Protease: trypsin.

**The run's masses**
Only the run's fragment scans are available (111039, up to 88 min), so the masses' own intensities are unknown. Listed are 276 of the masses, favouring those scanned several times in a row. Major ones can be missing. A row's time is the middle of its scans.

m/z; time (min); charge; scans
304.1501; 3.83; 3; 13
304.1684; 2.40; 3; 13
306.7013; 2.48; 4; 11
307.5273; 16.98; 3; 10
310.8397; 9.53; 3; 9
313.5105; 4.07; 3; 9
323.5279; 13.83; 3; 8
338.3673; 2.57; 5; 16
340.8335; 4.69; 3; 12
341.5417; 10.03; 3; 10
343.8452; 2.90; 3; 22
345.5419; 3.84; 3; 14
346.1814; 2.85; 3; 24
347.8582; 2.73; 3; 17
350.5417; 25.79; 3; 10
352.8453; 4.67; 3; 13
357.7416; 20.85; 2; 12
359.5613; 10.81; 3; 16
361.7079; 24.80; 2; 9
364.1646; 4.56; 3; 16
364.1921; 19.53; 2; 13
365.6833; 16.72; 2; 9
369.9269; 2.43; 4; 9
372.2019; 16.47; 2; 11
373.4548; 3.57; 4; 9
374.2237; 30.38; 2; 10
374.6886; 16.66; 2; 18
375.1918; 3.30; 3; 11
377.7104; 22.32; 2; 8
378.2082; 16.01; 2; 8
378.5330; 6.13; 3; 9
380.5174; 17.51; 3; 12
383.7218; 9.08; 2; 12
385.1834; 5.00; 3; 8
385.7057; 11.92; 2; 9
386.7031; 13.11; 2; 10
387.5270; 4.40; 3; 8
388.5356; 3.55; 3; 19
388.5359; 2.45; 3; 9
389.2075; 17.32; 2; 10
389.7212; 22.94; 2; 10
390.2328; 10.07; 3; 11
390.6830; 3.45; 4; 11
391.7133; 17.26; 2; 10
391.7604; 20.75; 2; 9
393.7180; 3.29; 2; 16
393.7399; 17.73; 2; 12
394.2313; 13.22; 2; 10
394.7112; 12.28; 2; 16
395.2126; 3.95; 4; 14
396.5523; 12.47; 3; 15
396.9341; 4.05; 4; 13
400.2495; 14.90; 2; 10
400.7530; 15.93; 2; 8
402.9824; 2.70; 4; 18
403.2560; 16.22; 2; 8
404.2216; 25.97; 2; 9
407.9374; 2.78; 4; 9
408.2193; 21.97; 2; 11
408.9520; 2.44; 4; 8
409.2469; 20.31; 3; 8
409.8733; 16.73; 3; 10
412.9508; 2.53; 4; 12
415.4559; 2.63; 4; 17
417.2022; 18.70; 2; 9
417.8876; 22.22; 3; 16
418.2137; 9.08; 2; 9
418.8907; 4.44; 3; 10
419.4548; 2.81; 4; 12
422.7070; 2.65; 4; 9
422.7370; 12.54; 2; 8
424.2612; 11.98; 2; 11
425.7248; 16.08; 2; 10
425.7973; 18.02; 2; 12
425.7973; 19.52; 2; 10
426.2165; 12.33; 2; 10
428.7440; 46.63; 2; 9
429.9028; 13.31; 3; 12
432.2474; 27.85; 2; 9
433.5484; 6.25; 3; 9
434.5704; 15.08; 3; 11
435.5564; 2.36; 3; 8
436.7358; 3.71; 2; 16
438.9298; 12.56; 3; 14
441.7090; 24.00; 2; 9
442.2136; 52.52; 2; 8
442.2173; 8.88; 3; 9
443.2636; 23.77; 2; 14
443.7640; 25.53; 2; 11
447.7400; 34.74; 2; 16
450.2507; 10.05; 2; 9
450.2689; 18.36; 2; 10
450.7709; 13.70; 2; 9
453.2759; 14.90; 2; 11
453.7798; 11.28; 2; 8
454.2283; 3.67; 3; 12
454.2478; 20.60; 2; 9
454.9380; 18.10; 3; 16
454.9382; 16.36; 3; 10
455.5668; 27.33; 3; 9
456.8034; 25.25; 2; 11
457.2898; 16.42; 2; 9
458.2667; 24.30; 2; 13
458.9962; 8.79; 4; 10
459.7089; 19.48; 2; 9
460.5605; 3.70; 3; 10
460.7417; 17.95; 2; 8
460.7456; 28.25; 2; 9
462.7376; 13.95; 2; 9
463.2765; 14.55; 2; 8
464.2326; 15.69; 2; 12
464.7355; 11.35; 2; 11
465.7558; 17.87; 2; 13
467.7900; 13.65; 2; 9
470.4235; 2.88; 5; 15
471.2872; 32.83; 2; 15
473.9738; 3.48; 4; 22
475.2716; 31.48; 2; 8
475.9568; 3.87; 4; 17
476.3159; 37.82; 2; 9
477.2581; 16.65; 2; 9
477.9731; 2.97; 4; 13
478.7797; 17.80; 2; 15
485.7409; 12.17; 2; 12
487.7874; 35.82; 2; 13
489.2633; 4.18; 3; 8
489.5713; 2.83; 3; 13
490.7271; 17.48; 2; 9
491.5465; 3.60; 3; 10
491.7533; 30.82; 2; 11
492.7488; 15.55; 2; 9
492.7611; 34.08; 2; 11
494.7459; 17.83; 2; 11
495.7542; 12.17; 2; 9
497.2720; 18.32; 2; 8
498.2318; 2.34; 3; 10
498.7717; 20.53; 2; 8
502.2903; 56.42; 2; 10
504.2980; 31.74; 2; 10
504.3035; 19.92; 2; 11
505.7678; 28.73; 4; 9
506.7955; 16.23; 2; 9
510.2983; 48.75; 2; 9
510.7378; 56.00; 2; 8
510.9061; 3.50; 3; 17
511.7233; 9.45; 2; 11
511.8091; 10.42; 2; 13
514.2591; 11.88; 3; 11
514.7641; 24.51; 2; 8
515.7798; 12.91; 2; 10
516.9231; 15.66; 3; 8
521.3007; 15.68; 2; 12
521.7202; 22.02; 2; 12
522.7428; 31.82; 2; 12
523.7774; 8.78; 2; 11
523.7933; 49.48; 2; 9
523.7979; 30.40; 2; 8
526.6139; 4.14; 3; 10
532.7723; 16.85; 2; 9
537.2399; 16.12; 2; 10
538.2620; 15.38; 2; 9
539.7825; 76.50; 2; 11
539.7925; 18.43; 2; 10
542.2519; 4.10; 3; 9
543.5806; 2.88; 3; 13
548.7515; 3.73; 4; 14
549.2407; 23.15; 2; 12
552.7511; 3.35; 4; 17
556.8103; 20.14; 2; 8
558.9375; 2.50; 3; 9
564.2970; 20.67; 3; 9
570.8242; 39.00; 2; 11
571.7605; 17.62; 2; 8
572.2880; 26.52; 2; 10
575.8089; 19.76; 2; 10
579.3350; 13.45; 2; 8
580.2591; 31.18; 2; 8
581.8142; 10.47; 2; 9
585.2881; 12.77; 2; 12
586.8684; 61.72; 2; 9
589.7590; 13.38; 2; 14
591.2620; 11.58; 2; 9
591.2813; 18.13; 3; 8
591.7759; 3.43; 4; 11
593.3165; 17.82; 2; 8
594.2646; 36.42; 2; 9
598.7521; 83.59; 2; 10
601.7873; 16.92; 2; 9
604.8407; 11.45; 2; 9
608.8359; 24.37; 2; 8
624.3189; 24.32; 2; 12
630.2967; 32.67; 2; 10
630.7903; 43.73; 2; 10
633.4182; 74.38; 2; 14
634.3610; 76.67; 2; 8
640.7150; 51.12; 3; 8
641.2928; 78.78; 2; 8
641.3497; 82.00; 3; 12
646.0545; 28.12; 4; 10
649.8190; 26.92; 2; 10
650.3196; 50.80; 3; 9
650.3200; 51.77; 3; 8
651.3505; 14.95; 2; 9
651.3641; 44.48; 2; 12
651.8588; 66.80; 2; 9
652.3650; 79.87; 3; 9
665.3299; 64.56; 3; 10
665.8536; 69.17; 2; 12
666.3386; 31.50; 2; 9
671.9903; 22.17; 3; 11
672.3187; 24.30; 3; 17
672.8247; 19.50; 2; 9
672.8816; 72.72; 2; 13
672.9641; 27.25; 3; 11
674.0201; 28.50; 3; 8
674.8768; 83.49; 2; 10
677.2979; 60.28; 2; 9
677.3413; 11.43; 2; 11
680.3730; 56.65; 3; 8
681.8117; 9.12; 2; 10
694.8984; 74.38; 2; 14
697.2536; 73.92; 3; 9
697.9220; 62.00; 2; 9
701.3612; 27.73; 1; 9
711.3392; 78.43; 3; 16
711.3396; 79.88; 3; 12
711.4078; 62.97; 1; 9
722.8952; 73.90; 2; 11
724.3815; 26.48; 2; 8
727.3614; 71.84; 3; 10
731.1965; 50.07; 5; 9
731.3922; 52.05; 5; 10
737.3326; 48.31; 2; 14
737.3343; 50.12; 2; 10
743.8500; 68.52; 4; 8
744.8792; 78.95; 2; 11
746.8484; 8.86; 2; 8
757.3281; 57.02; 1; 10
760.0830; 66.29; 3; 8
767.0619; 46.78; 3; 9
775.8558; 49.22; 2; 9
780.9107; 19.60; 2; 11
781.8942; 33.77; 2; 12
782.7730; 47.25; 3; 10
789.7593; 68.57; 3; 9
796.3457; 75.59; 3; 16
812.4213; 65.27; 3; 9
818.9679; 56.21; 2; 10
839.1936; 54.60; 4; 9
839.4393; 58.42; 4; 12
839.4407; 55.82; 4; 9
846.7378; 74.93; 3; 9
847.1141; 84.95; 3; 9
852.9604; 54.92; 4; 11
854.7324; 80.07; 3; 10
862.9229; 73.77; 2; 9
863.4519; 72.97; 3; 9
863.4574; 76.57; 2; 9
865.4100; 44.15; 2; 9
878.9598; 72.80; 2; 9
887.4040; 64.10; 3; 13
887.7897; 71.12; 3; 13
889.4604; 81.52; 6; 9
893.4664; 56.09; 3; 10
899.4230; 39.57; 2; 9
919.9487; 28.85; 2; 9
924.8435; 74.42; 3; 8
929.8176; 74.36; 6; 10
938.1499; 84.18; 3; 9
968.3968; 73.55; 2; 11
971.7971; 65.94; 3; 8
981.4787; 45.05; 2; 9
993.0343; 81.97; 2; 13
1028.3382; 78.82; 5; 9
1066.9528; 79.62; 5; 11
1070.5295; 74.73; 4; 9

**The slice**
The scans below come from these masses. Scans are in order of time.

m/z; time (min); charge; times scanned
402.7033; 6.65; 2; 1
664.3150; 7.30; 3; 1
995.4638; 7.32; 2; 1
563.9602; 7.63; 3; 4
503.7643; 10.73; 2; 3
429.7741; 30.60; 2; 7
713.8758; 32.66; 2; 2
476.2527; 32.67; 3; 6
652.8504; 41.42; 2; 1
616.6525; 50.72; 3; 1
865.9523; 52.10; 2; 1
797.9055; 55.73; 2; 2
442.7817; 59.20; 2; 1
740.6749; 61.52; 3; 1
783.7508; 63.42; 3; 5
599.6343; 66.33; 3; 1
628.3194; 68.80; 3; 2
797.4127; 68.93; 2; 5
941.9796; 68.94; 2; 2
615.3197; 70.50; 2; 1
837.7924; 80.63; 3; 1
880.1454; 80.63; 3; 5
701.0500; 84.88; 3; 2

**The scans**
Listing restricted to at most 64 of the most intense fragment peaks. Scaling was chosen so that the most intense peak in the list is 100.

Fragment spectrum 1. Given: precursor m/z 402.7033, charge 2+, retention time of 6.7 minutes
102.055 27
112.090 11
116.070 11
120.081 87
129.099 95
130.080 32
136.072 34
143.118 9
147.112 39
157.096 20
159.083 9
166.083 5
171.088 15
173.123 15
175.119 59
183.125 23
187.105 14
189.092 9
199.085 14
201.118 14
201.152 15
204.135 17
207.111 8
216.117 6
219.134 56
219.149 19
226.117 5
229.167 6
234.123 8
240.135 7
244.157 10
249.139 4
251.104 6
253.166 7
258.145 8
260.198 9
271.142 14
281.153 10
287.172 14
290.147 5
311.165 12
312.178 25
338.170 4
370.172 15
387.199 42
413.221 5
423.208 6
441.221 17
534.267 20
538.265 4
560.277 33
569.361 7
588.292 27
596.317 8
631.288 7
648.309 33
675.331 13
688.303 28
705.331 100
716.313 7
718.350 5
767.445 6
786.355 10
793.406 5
Top hit: VGNFPDR [very high]
Fragment ions: y_6 at 705.33 | immonium F at 120.08 | y_1 at 175.12 | y_3 at 387.20 | y_5 at 648.31 | y_6-NH3 at 688.30 | y_4 at 534.27 | b_2 at 157.10 | y_3-NH3 at 370.17 | b_3 at 271.14 | y_5-NH3 at 631.29 | y_2 at 290.15

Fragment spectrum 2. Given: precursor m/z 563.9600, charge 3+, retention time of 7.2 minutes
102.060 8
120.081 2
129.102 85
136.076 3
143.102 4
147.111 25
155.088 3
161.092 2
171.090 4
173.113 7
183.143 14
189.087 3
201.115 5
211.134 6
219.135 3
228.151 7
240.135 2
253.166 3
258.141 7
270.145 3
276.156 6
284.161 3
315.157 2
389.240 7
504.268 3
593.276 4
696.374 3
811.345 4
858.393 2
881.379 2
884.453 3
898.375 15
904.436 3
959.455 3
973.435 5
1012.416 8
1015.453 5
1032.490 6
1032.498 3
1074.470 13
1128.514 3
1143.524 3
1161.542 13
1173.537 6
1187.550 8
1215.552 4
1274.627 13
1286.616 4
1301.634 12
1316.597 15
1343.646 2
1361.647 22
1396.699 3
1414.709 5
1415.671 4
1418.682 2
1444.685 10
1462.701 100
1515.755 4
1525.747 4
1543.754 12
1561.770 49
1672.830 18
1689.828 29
Top hit: KVTSLEQERDDLEK [very high]
Fragment ions: y_12 at 1462.70 | y_1-H2O at 129.10 | y_13 at 1561.77 | y_1 at 147.11 | y_11 at 1361.65 | y_10 at 1274.63 | y_9 at 1161.54 | b_13 at 1543.75 | b_11 at 1301.63 | y_12-H2O at 1444.69 | y_2-H2O at 258.14 | y_3 at 389.24 | y_2 at 276.16 | b_12 at 1414.71 | y_8-NH3 at 1015.45 | b_13-H2O at 1525.75 | y_4 at 504.27 | y_9-H2O at 1143.52 | b_12-H2O at 1396.70 | TS internal at 189.09 | y_7 at 904.44 | y_8 at 1032.50 | y_11-H2O at 1343.65 | TS-CO internal at 161.09

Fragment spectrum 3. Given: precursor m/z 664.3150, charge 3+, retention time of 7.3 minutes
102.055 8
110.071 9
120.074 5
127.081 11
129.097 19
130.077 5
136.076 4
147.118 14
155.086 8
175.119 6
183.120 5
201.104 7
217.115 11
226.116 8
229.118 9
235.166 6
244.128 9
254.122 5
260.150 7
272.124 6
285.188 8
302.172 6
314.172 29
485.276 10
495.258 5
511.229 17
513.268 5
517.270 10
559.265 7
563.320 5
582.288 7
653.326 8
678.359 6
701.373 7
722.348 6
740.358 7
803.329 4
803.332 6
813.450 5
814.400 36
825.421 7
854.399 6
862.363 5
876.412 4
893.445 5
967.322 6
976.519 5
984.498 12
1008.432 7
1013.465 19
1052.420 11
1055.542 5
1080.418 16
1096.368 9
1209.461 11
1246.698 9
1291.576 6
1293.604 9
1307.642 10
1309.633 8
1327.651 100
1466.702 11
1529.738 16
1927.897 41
Top hit: VPQQEASNQDQSDGVM[+15.9949]IK at M+1 [high]
Fragment ions: b_6 at 653.33 | immonium E at 102.06 | b_5 at 582.29 | b_7 at 740.36 | y_6 at 678.36 | b_7-H2O at 722.35 | b_8 at 854.40 | y_8 at 893.45 | y_5 at 563.32 | y_8-NH3 at 876.41

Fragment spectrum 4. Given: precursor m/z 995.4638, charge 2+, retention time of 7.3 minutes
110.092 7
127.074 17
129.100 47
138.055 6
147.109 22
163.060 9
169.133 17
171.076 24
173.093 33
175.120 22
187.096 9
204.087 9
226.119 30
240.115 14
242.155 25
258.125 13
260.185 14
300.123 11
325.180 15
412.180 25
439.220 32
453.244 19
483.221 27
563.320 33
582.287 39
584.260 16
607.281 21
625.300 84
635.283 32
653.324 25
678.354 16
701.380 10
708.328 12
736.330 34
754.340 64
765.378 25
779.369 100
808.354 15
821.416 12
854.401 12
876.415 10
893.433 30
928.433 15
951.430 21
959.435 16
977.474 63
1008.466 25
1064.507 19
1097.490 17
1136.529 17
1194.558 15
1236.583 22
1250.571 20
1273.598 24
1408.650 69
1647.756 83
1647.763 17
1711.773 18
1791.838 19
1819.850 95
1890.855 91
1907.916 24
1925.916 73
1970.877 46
Top hit: VPQQEASNQDQSDGVM[+15.9949]IK [very high]
Fragment ions: y_17 at 1890.86 | y_15-H2O at 1647.76 | y_13 at 1408.65 | b_5 at 582.29 | y_5 at 563.32 | y_8 at 893.43 | PQQE internal at 483.22 | y_7 at 765.38 | y_9 at 1008.47 | b_6 at 653.32 | y_12-CH4SO at 1273.60 | y_11 at 1250.57 | b_4 at 453.24 | b_10 at 1097.49 | a_2 at 169.13 | y_10 at 1136.53 | y_6 at 678.35 | b_8 at 854.40 | y_8-NH3 at 876.42 | y_7-CH4SO at 701.38

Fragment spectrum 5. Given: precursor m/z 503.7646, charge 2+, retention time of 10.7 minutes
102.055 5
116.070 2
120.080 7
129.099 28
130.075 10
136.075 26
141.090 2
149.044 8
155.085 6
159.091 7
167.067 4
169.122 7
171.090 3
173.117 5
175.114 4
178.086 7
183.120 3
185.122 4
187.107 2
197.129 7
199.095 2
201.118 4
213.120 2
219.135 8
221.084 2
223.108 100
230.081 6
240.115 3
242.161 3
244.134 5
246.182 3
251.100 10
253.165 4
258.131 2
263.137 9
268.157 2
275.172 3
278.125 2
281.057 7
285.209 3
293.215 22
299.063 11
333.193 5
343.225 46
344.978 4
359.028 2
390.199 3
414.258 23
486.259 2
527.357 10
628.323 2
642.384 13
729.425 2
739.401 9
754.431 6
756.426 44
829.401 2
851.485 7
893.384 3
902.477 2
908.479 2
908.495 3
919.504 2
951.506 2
Top hit: SYNDIAPVK [very high]
Fragment ions: a_2 at 223.11 | y_7 at 756.43 | immonium Y at 136.08 | y_6 at 642.38 | y_5 at 527.36 | b_2 at 251.10 | y_7-NH3 at 739.40 | y_2 at 246.18

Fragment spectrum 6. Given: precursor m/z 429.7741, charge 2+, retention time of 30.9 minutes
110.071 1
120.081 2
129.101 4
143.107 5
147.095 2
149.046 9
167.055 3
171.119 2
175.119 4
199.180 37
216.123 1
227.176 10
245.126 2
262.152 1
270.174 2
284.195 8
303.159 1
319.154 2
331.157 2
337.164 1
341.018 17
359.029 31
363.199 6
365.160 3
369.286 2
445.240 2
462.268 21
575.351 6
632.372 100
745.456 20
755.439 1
Top hit: LLGIVTSR [very high]
Fragment ions: y_6 at 632.37 | a_2 at 199.18 | y_4 at 462.27 | y_7 at 745.46 | b_2 at 227.18 | b_3 at 284.20 | y_3 at 363.20 | y_5 at 575.35 | y_1 at 175.12 | y_2-NH3 at 245.13 | y_4-NH3 at 445.24 | y_2 at 262.15

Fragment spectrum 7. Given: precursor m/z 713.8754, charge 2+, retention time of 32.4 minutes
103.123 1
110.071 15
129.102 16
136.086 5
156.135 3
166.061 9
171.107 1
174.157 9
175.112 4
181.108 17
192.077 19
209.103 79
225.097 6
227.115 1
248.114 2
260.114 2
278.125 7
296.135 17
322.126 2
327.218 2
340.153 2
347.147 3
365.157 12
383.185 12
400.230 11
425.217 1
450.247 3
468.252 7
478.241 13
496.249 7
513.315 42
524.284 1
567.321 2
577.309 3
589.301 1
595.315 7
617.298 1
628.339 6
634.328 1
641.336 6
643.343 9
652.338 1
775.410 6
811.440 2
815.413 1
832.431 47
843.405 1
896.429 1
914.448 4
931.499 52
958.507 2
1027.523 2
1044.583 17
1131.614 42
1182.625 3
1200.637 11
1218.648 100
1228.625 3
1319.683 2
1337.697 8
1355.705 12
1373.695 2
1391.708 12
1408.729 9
Top hit: AHSSIVGFDLPQR [very high]
Fragment ions: y_11 at 1218.65 | b_2 at 209.10 | y_8 at 931.50 | y_7 at 832.43 | y_10 at 1131.61 | y_4 at 513.32 | b_3 at 296.14 | y_9 at 1044.58 | a_2 at 181.11 | immonium H at 110.07 | b_5-H2O at 478.24 | b_4-H2O at 365.16 | y_12 at 1355.71 | y_3 at 400.23 | y_11-H2O at 1200.64 | y_12-H2O at 1337.70 | b_5 at 496.25 | b_3-H2O at 278.13 | b_6 at 595.32 | y_6 at 775.41 | HS internal at 225.10 | y_5 at 628.34 | b_6-H2O at 577.31 | b_10 at 1027.52 | a_6 at 567.32 | b_7 at 652.34 | HSSI internal at 425.22 | b_9-H2O at 896.43 | b_7-H2O at 634.33

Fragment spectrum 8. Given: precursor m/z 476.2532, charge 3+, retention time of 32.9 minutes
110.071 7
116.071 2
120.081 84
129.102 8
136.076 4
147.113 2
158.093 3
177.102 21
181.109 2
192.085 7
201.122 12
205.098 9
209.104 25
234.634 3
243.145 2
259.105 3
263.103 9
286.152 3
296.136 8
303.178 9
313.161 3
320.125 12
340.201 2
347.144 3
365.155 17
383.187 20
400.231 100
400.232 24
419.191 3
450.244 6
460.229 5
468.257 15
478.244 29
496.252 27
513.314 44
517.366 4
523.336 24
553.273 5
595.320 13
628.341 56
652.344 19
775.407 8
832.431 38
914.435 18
Same neutral mass as scan 7, at another charge. Shared peaks include scan 7's b_5, b_6, b_7, y_3, y_4, y_5, y_6 and y_7.
Top hit: AHSSIVGFDLPQR [very high]
Fragment ions: y_3 at 400.23 | immonium F at 120.08 | y_5 at 628.34 | y_4 at 513.31 | y_7 at 832.43 | b_5-H2O at 478.24 | b_5 at 496.25 | b_2 at 209.10 | GF-CO internal at 177.10 | b_7 at 652.34 | b_9 at 914.44 | b_4-H2O at 365.16 | a_5 at 468.26 | b_6 at 595.32 | GFD internal at 320.13 | SI internal at 201.12 | GF internal at 205.10 | y_2 at 303.18 | FD internal at 263.10 | b_3 at 296.14 | y_6 at 775.41 | b_4^2 at 192.09 | immonium H at 110.07 | y_2-NH3 at 286.15 | VGFD internal at 419.19 | y_1-NH3 at 158.09 | a_2 at 181.11

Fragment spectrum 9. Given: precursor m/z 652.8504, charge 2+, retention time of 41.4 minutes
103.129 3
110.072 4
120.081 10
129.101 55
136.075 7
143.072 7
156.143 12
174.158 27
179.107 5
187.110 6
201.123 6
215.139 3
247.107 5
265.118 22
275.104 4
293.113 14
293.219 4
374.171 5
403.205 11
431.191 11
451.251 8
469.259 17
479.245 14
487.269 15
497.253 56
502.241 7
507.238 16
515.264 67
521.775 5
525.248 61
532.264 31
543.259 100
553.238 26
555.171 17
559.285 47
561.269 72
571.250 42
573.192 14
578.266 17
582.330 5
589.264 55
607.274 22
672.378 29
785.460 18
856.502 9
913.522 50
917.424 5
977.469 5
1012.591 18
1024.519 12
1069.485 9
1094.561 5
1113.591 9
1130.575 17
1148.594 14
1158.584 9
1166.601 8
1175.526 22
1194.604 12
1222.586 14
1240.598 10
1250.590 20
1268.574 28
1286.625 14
Top hit: EYVGALLGVGGNR [very high]
Fragment ions: y_10 at 913.52 | y_7 at 672.38 | a_2 at 265.12 | y_11 at 1012.59 | y_8 at 785.46 | b_12 at 1130.58 | b_2 at 293.11 | b_4-H2O at 431.19 | y_4 at 403.21 | y_9 at 856.50 | immonium Y at 136.08 | b_3-H2O at 374.17 | b_2-H2O at 275.10

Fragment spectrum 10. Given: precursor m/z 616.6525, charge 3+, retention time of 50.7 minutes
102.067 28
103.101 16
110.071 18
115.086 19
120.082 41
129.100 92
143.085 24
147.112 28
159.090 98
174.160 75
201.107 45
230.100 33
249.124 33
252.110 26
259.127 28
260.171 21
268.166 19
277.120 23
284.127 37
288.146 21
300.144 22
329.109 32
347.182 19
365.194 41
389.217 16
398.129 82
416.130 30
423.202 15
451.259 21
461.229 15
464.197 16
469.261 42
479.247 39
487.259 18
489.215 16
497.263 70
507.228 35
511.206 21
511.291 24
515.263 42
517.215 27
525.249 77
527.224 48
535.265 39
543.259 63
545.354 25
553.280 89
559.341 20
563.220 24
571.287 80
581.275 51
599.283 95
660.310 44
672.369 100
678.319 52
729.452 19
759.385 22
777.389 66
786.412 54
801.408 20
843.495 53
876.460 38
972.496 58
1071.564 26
Top hit: HNLPDTVVWNPWIEK [very high]
Fragment ions: y_5 at 672.37 | immonium W at 159.09 | b_7 at 777.39 | y_7 at 972.50 | y_6 at 786.41 | b_6 at 678.32 | b_6-H2O at 660.31 | b_3 at 365.19 | b_8 at 876.46 | y_2-NH3 at 259.13 | y_1 at 147.11 | y_8 at 1071.56 | b_2 at 252.11 | b_7-H2O at 759.39 | b_3-H2O at 347.18 | immonium H at 110.07

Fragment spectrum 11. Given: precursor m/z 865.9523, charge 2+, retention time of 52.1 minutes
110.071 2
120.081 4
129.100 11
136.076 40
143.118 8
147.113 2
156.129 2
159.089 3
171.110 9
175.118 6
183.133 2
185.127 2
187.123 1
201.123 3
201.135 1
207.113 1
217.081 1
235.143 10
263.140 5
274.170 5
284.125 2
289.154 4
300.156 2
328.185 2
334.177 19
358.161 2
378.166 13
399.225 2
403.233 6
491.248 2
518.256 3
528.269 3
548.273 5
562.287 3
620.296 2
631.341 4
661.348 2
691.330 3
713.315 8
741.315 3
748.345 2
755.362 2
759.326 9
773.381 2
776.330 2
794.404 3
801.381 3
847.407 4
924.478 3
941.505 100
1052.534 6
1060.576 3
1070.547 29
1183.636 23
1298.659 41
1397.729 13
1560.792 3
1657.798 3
Top hit: AVYVDLEPNVIDEVR [very high]
Fragment ions: y_8 at 941.51 | y_11 at 1298.66 | immonium Y at 136.08 | y_9 at 1070.55 | y_10 at 1183.64 | b_3 at 334.18 | y_12 at 1397.73 | YVD internal at 378.17 | VY-CO internal at 235.14 | b_2 at 171.11 | a_2 at 143.12 | y_1 at 175.12 | y_3 at 403.23 | y_9-H2O at 1052.53 | VY internal at 263.14 | b_5 at 548.27 | y_5 at 631.34 | y_13 at 1560.79 | y_8-NH3 at 924.48 | y_4 at 518.26 | YVDL internal at 491.25 | DLE internal at 358.16 | b_6 at 661.35 | VDL internal at 328.19

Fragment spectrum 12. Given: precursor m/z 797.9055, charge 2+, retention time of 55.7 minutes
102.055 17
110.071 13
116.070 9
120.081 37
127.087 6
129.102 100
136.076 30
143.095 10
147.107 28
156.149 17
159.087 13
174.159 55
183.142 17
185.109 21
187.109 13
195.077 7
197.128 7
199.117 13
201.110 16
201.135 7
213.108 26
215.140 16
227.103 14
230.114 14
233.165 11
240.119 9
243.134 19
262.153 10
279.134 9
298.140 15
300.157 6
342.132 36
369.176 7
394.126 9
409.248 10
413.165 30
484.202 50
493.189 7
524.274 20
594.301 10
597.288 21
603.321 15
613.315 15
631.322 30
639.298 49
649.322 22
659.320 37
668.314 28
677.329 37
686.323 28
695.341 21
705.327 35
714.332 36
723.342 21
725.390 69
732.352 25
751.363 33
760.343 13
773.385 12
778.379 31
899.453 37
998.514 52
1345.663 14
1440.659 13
Top hit: DPEAAIVFIN[+0.9840]DYVK [very high]
Fragment ions: y_1-H2O at 129.10 | y_8 at 998.51 | b_5 at 484.20 | y_5 at 639.30 | y_7 at 899.45 | immonium F at 120.08 | b_3 at 342.13 | b_4 at 413.17 | immonium Y at 136.08 | b_6 at 597.29 | y_4 at 524.27 | immonium E at 102.06 | PEA internal at 298.14 | y_3 at 409.25 | N[+0.9840]DY internal at 394.13 | b_2-H2O at 195.08 | N[+0.9840]DYV internal at 493.19 | PEAA internal at 369.18

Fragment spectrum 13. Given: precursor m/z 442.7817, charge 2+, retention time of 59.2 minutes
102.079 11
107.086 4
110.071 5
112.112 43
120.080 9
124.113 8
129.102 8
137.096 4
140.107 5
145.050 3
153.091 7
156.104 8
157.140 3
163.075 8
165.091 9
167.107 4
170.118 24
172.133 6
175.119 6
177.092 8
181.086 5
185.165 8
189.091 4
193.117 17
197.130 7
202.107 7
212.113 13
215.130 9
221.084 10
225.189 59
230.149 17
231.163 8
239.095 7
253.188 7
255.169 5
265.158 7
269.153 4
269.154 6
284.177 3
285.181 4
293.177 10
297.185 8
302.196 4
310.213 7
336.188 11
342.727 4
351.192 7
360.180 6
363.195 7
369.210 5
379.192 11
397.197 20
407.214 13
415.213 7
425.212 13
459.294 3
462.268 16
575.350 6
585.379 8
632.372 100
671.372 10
Against scan 6, the neutral mass is about 26.02 Da heavier. The peaks in common include scan 6's y_1, y_3, y_4, y_5 and y_6. Shifted by that mass: that scan's b_2 to 253.19, b_3 to 310.21.
Top hit: [+26.0157]-LLGIVTSR [high]
Fragment ions: y_6 at 632.37 | a_1 at 112.11 | y_4 at 462.27 | b_2 at 253.19 | y_3 at 363.20 | b_3 at 310.21 | y_1 at 175.12 | y_5 at 575.35 | b_1 at 140.11

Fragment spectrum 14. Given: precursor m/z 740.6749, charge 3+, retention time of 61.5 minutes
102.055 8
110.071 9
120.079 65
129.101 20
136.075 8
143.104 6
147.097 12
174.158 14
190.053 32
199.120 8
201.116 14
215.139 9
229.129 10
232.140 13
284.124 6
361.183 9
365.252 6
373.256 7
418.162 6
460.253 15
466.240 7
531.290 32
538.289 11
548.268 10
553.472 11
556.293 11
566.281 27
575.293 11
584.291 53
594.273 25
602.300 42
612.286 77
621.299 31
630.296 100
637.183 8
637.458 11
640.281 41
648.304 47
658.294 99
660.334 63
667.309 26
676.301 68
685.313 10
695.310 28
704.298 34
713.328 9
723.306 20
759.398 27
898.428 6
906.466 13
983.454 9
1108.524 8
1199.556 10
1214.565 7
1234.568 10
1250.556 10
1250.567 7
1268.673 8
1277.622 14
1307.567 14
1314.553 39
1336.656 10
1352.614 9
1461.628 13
Top hit: [+42.0106]-M[+15.9949]EVVTHIDESDFVEAVEGR [very high]
Fragment ions: immonium F at 120.08 | y_6 at 660.33 | b_11 at 1314.55 | b_1 at 190.05 | y_5 at 531.29 | y_7 at 759.40 | y_4 at 460.25 | y_2 at 232.14 | y_8 at 906.47 | b_12 at 1461.63 | b_11-CH4SO at 1250.56 | b_8 at 983.45 | y_12 at 1352.61 | immonium H at 110.07 | y_3 at 361.18 | y_10 at 1108.52 | immonium E at 102.06 | b_3 at 418.16

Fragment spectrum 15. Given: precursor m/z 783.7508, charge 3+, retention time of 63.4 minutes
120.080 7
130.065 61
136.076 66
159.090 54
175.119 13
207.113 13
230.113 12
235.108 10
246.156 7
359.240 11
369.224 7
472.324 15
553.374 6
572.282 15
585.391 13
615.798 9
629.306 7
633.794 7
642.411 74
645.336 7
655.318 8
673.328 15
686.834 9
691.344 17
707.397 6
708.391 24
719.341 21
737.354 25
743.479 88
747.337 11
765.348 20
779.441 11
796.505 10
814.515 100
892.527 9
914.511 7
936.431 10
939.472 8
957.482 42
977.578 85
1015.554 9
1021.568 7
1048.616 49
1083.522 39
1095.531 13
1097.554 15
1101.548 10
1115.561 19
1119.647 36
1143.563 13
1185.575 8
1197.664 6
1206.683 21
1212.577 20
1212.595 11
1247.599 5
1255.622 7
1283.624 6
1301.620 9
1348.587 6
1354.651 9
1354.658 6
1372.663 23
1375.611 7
Top hit: YGITHGLTNWSAAYATGLLLAR [very high]
Fragment ions: y_8 at 814.52 | y_7 at 743.48 | y_9 at 977.58 | immonium Y at 136.08 | immonium W at 159.09 | y_10 at 1048.62 | b_9 at 957.48 | y_11 at 1119.65 | b_13 at 1372.66 | y_12 at 1206.68 | b_11-H2O at 1212.58 | a_10 at 1115.56 | b_5 at 572.28 | y_4 at 472.32 | y_1 at 175.12 | AY-CO internal at 207.11 | b_10 at 1143.56 | SAA internal at 230.11 | y_3 at 359.24 | AY internal at 235.11 | y_8-H2O at 796.51 | b_12 at 1301.62 | b_13^2 at 686.83 | b_13-H2O at 1354.65 | b_11^2 at 615.80 | b_18^2 at 939.47 | y_2 at 246.16 | b_6 at 629.31 | b_12-H2O at 1283.62

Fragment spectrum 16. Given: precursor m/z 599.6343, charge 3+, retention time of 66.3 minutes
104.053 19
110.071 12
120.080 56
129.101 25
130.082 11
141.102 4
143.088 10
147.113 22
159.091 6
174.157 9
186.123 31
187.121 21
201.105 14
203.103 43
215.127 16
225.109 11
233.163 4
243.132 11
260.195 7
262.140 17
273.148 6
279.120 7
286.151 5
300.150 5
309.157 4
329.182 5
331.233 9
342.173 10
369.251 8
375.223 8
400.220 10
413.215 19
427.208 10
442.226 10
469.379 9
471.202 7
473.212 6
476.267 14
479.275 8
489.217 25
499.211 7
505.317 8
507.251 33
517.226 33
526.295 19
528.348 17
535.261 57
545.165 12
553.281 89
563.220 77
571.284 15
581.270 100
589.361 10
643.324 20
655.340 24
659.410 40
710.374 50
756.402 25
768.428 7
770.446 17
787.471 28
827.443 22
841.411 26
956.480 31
Top hit: TLSHGFLAEMFSTLDK [very high]
Fragment ions: b_10-H2O^2 at 535.26 | immonium F at 120.08 | y_6 at 710.37 | b_9 at 956.48 | y_7 at 841.41 | y_1-H2O at 129.10 | b_7 at 756.40 | b_8 at 827.44 | y_1 at 147.11 | b_6 at 643.32 | immonium M at 104.05 | y_2 at 262.14 | y_4 at 476.27 | immonium H at 110.07 | y_3 at 375.22 | y_5-H2O^2 at 273.15

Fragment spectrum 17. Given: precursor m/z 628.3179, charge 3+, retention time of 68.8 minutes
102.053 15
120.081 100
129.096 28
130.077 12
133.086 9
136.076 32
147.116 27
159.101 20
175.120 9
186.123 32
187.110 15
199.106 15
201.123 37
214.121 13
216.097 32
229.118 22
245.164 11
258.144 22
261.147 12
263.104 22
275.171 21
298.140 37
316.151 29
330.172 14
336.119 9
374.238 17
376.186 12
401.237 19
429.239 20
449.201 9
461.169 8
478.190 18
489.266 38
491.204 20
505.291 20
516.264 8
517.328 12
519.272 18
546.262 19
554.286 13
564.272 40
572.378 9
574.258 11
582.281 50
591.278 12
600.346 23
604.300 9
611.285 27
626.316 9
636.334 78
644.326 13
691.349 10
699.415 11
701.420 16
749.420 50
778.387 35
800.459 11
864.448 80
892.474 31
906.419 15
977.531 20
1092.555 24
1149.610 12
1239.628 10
Top hit: VSEISQFDLDLFDVQK [very high]
Fragment ions: immonium F at 120.08 | y_7 at 864.45 | y_5 at 636.33 | y_6 at 749.42 | y_4 at 489.27 | IS internal at 201.12 | b_3-H2O at 298.14 | SQ internal at 216.10 | b_3 at 316.15 | y_9 at 1092.56 | y_2-NH3 at 258.14 | FD internal at 263.10 | DL internal at 229.12 | y_2 at 275.17 | y_8 at 977.53 | b_4 at 429.24 | a_4 at 401.24 | SQFD internal at 478.19 | y_3 at 374.24 | b_8 at 906.42 | b_2 at 187.11 | b_6 at 644.33 | FDL internal at 376.19 | y_10 at 1239.63 | b_6-H2O at 626.32 | b_5 at 516.26

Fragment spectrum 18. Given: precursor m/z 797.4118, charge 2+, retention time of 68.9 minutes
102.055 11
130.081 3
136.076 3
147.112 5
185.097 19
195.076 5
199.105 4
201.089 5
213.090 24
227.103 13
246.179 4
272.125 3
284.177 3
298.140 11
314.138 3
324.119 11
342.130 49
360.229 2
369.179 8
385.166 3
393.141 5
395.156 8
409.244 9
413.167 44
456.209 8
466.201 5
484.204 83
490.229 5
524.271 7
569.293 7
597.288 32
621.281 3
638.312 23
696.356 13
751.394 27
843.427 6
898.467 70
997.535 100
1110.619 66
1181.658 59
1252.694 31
Compared with scan 12, the neutral mass is about 0.99 Da lighter. Shared peaks include that scan's b_3, b_4, b_5, b_6, y_3 and y_4. Moved by the same mass: that scan's y_5 to 638.31, y_7 to 898.47, y_8 to 997.54.
Top hit: DPEAAIVFINDYVK [very high]
Fragment ions: y_8 at 997.54 | b_5 at 484.20 | y_7 at 898.47 | y_9 at 1110.62 | y_10 at 1181.66 | b_3 at 342.13 | b_4 at 413.17 | b_6 at 597.29 | y_11 at 1252.69 | y_6 at 751.39 | y_5 at 638.31 | PE internal at 227.10 | b_7 at 696.36 | PEA internal at 298.14 | b_3-H2O at 324.12 | immonium E at 102.06 | y_3 at 409.24 | PEAA internal at 369.18 | a_5 at 456.21 | b_4-H2O at 395.16 | a_6 at 569.29 | y_4 at 524.27 | b_8 at 843.43 | y_1 at 147.11 | FIND internal at 490.23 | EA internal at 201.09 | b_2-H2O at 195.08 | NDY internal at 393.14 | y_2 at 246.18 | a_3 at 314.14 | immonium Y at 136.08 | EAA internal at 272.13 | IVF internal at 360.23

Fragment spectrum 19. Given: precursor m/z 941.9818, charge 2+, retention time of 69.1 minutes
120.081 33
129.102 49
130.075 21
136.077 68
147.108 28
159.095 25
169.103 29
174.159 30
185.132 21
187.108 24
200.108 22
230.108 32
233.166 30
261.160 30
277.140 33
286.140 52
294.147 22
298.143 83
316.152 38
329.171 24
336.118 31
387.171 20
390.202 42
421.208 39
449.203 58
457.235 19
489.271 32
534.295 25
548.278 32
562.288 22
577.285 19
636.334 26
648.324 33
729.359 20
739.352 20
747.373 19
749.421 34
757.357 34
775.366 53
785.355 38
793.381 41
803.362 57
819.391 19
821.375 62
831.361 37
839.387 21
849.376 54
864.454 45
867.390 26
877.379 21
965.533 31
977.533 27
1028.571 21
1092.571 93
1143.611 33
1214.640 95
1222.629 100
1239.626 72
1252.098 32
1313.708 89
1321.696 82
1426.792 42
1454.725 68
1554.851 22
Same neutral mass as scan 17, in a different charge state and at about the same time. Recurring here: scan 17's b_3, y_4, y_5, y_6, y_7, y_8, y_9 and y_10.
Top hit: VSEISQFDLDLFDVQK [high]
Fragment ions: y_9 at 1092.57 | b_3-H2O at 298.14 | y_10 at 1239.63 | y_12 at 1454.73 | y_1-H2O at 129.10 | y_7 at 864.45 | b_3 at 316.15 | y_6 at 749.42 | immonium F at 120.08 | y_4 at 489.27 | y_8 at 977.53 | y_5 at 636.33 | b_2 at 187.11 | DLDL internal at 457.24
Probably mixed in: TAGVQIVADDLTVTNPLR (2+), giving y_9 at 1028.57 | y_10 at 1143.61 | y_11 at 1214.64 | y_12 at 1313.71 | y_13 at 1426.79 | y_14 at 1554.85

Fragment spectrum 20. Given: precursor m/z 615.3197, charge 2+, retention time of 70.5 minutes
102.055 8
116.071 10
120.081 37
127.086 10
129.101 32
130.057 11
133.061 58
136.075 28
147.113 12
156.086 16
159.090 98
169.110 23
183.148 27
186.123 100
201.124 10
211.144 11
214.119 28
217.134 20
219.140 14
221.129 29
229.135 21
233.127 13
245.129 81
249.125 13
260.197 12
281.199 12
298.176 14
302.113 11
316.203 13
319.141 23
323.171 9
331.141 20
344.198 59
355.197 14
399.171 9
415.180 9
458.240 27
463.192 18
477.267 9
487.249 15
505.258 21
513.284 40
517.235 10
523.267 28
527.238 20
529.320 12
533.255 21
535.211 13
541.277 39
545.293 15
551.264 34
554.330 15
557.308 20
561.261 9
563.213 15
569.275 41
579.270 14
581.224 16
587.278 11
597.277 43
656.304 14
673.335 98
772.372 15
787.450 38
Top hit: NVPFVPISGWN [very high]
Fragment ions: a_2 at 186.12 | immonium W at 159.09 | y_6 at 673.34 | VPF internal at 344.20 | y_1 at 133.06 | PISGW internal at 541.28 | immonium F at 120.08 | b_2 at 214.12 | b_4 at 458.24 | y_2 at 319.14 | b_5 at 557.31 | SGW internal at 331.14 | y_4 at 463.19 | PIS internal at 298.18 | y_6-NH3 at 656.30 | PISG internal at 355.20 | y_2-NH3 at 302.11

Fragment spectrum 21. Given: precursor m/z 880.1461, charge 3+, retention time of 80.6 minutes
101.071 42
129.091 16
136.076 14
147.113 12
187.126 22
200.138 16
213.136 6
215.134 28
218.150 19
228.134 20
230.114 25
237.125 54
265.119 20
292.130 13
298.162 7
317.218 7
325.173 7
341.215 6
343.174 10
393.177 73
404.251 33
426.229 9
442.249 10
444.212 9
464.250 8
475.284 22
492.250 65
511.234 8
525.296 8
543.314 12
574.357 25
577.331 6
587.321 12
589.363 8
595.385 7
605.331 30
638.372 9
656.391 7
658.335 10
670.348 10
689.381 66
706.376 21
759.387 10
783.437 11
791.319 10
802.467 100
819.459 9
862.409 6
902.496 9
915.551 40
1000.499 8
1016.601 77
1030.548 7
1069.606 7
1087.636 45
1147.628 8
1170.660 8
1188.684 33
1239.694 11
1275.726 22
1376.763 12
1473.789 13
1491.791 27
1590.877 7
Top hit: TYQVITLTQVDTSTATLLDVASVAK [very high]
Fragment ions: y_8 at 802.47 | y_10 at 1016.60 | b_3 at 393.18 | y_7 at 689.38 | b_4 at 492.25 | a_2 at 237.13 | y_11 at 1087.64 | immonium Q at 101.07 | y_9 at 915.55 | y_12 at 1188.68 | y_4 at 404.25 | b_5 at 605.33 | y_15 at 1491.79 | TQ internal at 230.11 | y_6 at 574.36 | y_5 at 475.28 | y_13 at 1275.73 | b_6 at 706.38 | QV internal at 228.13 | b_2 at 265.12 | y_2 at 218.15 | y_2-H2O at 200.14 | immonium Y at 136.08 | y_15-H2O at 1473.79 | YQ internal at 292.13 | y_1 at 147.11 | y_14 at 1376.76 | b_5-H2O at 587.32 | b_7 at 819.46 | b_8-H2O at 902.50 | TQVD internal at 444.21 | b_10 at 1147.63 | y_12-H2O at 1170.66 | a_4 at 464.25 | y_16 at 1590.88 | y_3 at 317.22 | b_9-H2O at 1030.55 | a_5 at 577.33

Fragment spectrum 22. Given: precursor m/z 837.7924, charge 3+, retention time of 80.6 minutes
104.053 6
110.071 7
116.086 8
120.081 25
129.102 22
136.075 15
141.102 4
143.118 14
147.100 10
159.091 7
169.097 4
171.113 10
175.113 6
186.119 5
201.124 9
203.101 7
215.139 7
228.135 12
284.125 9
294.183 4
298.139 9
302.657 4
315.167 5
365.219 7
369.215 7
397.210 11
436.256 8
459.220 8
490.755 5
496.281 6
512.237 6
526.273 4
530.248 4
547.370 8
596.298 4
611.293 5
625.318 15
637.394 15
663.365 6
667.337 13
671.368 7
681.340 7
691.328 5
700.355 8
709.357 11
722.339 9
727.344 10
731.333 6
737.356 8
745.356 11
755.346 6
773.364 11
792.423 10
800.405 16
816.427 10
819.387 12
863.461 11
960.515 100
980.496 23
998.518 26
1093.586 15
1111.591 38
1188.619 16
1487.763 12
Top hit: KSVQLDEPTLVLDLPAEVQAAFK [very high]
Fragment ions: y_9 at 960.52 | b_10 at 1111.59 | b_9 at 998.52 | immonium F at 120.08 | b_9-H2O at 980.50 | y_1-H2O at 129.10 | y_11 at 1188.62 | b_7 at 800.41 | b_10-H2O at 1093.59 | VQ internal at 228.14 | DLPA internal at 397.21 | y_8 at 863.46 | y_7 at 792.42 | PAE internal at 298.14 | y_4 at 436.26 | b_6 at 671.37 | y_3 at 365.22 | TL internal at 215.14 | b_9-H2O^2 at 490.76 | SVQ internal at 315.17 | y_2 at 294.18 | PA-CO internal at 141.10 | PA internal at 169.10

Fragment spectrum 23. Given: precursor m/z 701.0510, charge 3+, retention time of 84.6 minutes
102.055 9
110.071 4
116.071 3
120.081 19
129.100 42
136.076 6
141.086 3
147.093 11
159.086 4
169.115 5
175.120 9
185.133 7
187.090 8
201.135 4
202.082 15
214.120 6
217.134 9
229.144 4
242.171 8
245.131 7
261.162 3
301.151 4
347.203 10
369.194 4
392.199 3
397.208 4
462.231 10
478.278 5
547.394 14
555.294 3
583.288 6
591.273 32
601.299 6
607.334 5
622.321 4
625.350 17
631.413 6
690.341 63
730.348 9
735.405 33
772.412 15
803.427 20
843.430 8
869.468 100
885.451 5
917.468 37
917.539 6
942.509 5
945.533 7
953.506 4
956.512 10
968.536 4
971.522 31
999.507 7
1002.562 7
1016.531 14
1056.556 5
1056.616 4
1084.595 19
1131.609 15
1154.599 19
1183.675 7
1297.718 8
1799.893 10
Top hit: LPLPADQPIGEVPFFFGVR at M+2 [very high]
Fragment ions: y_7 at 869.47 | b_7 at 735.41 | immonium F at 120.08 | y_10 at 1154.60 | y_5 at 625.35 | b_11 at 1131.61 | y_6 at 772.41 | y_1 at 175.12 | immonium E at 102.06 | b_9 at 945.53 | b_10 at 1002.56 | y_4 at 478.28 | PLPADQ internal at 622.32 | LPAD internal at 397.21 | y_8 at 968.54 | PFF internal at 392.20
Probably mixed in: IKPGMTLTEIVNIVEDATR (3+), giving y_3 at 347.20 | y_4 at 462.23 | y_5 at 591.27 | y_6 at 690.34 | y_7 at 803.43 | y_8 at 917.47 | b_9 at 971.52 | y_9 at 1016.53 | b_11 at 1183.68 | b_12 at 1297.72

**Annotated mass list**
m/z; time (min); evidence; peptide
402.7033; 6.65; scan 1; VGNFPDR
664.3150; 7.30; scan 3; VPQQEASNQDQSDGVM[+15.9949]IK at M+1
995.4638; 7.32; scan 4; VPQQEASNQDQSDGVM[+15.9949]IK
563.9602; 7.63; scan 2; KVTSLEQERDDLEK
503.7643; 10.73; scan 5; SYNDIAPVK
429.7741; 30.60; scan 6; LLGIVTSR
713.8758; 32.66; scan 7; AHSSIVGFDLPQR
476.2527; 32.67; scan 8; AHSSIVGFDLPQR
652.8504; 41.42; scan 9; EYVGALLGVGGNR
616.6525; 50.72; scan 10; HNLPDTVVWNPWIEK
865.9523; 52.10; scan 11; AVYVDLEPNVIDEVR
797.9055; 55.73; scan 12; DPEAAIVFIN[+0.9840]DYVK
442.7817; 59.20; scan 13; [+26.0157]-LLGIVTSR
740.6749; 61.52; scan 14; [+42.0106]-M[+15.9949]EVVTHIDESDFVEAVEGR
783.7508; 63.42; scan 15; YGITHGLTNWSAAYATGLLLAR
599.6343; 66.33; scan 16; TLSHGFLAEMFSTLDK
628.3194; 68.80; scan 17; VSEISQFDLDLFDVQK
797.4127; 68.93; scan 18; DPEAAIVFINDYVK
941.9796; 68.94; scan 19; VSEISQFDLDLFDVQK
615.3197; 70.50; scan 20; NVPFVPISGWN
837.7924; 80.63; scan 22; KSVQLDEPTLVLDLPAEVQAAFK
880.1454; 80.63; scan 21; TYQVITLTQVDTSTATLLDVASVAK
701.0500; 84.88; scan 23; LPLPADQPIGEVPFFFGVR at M+2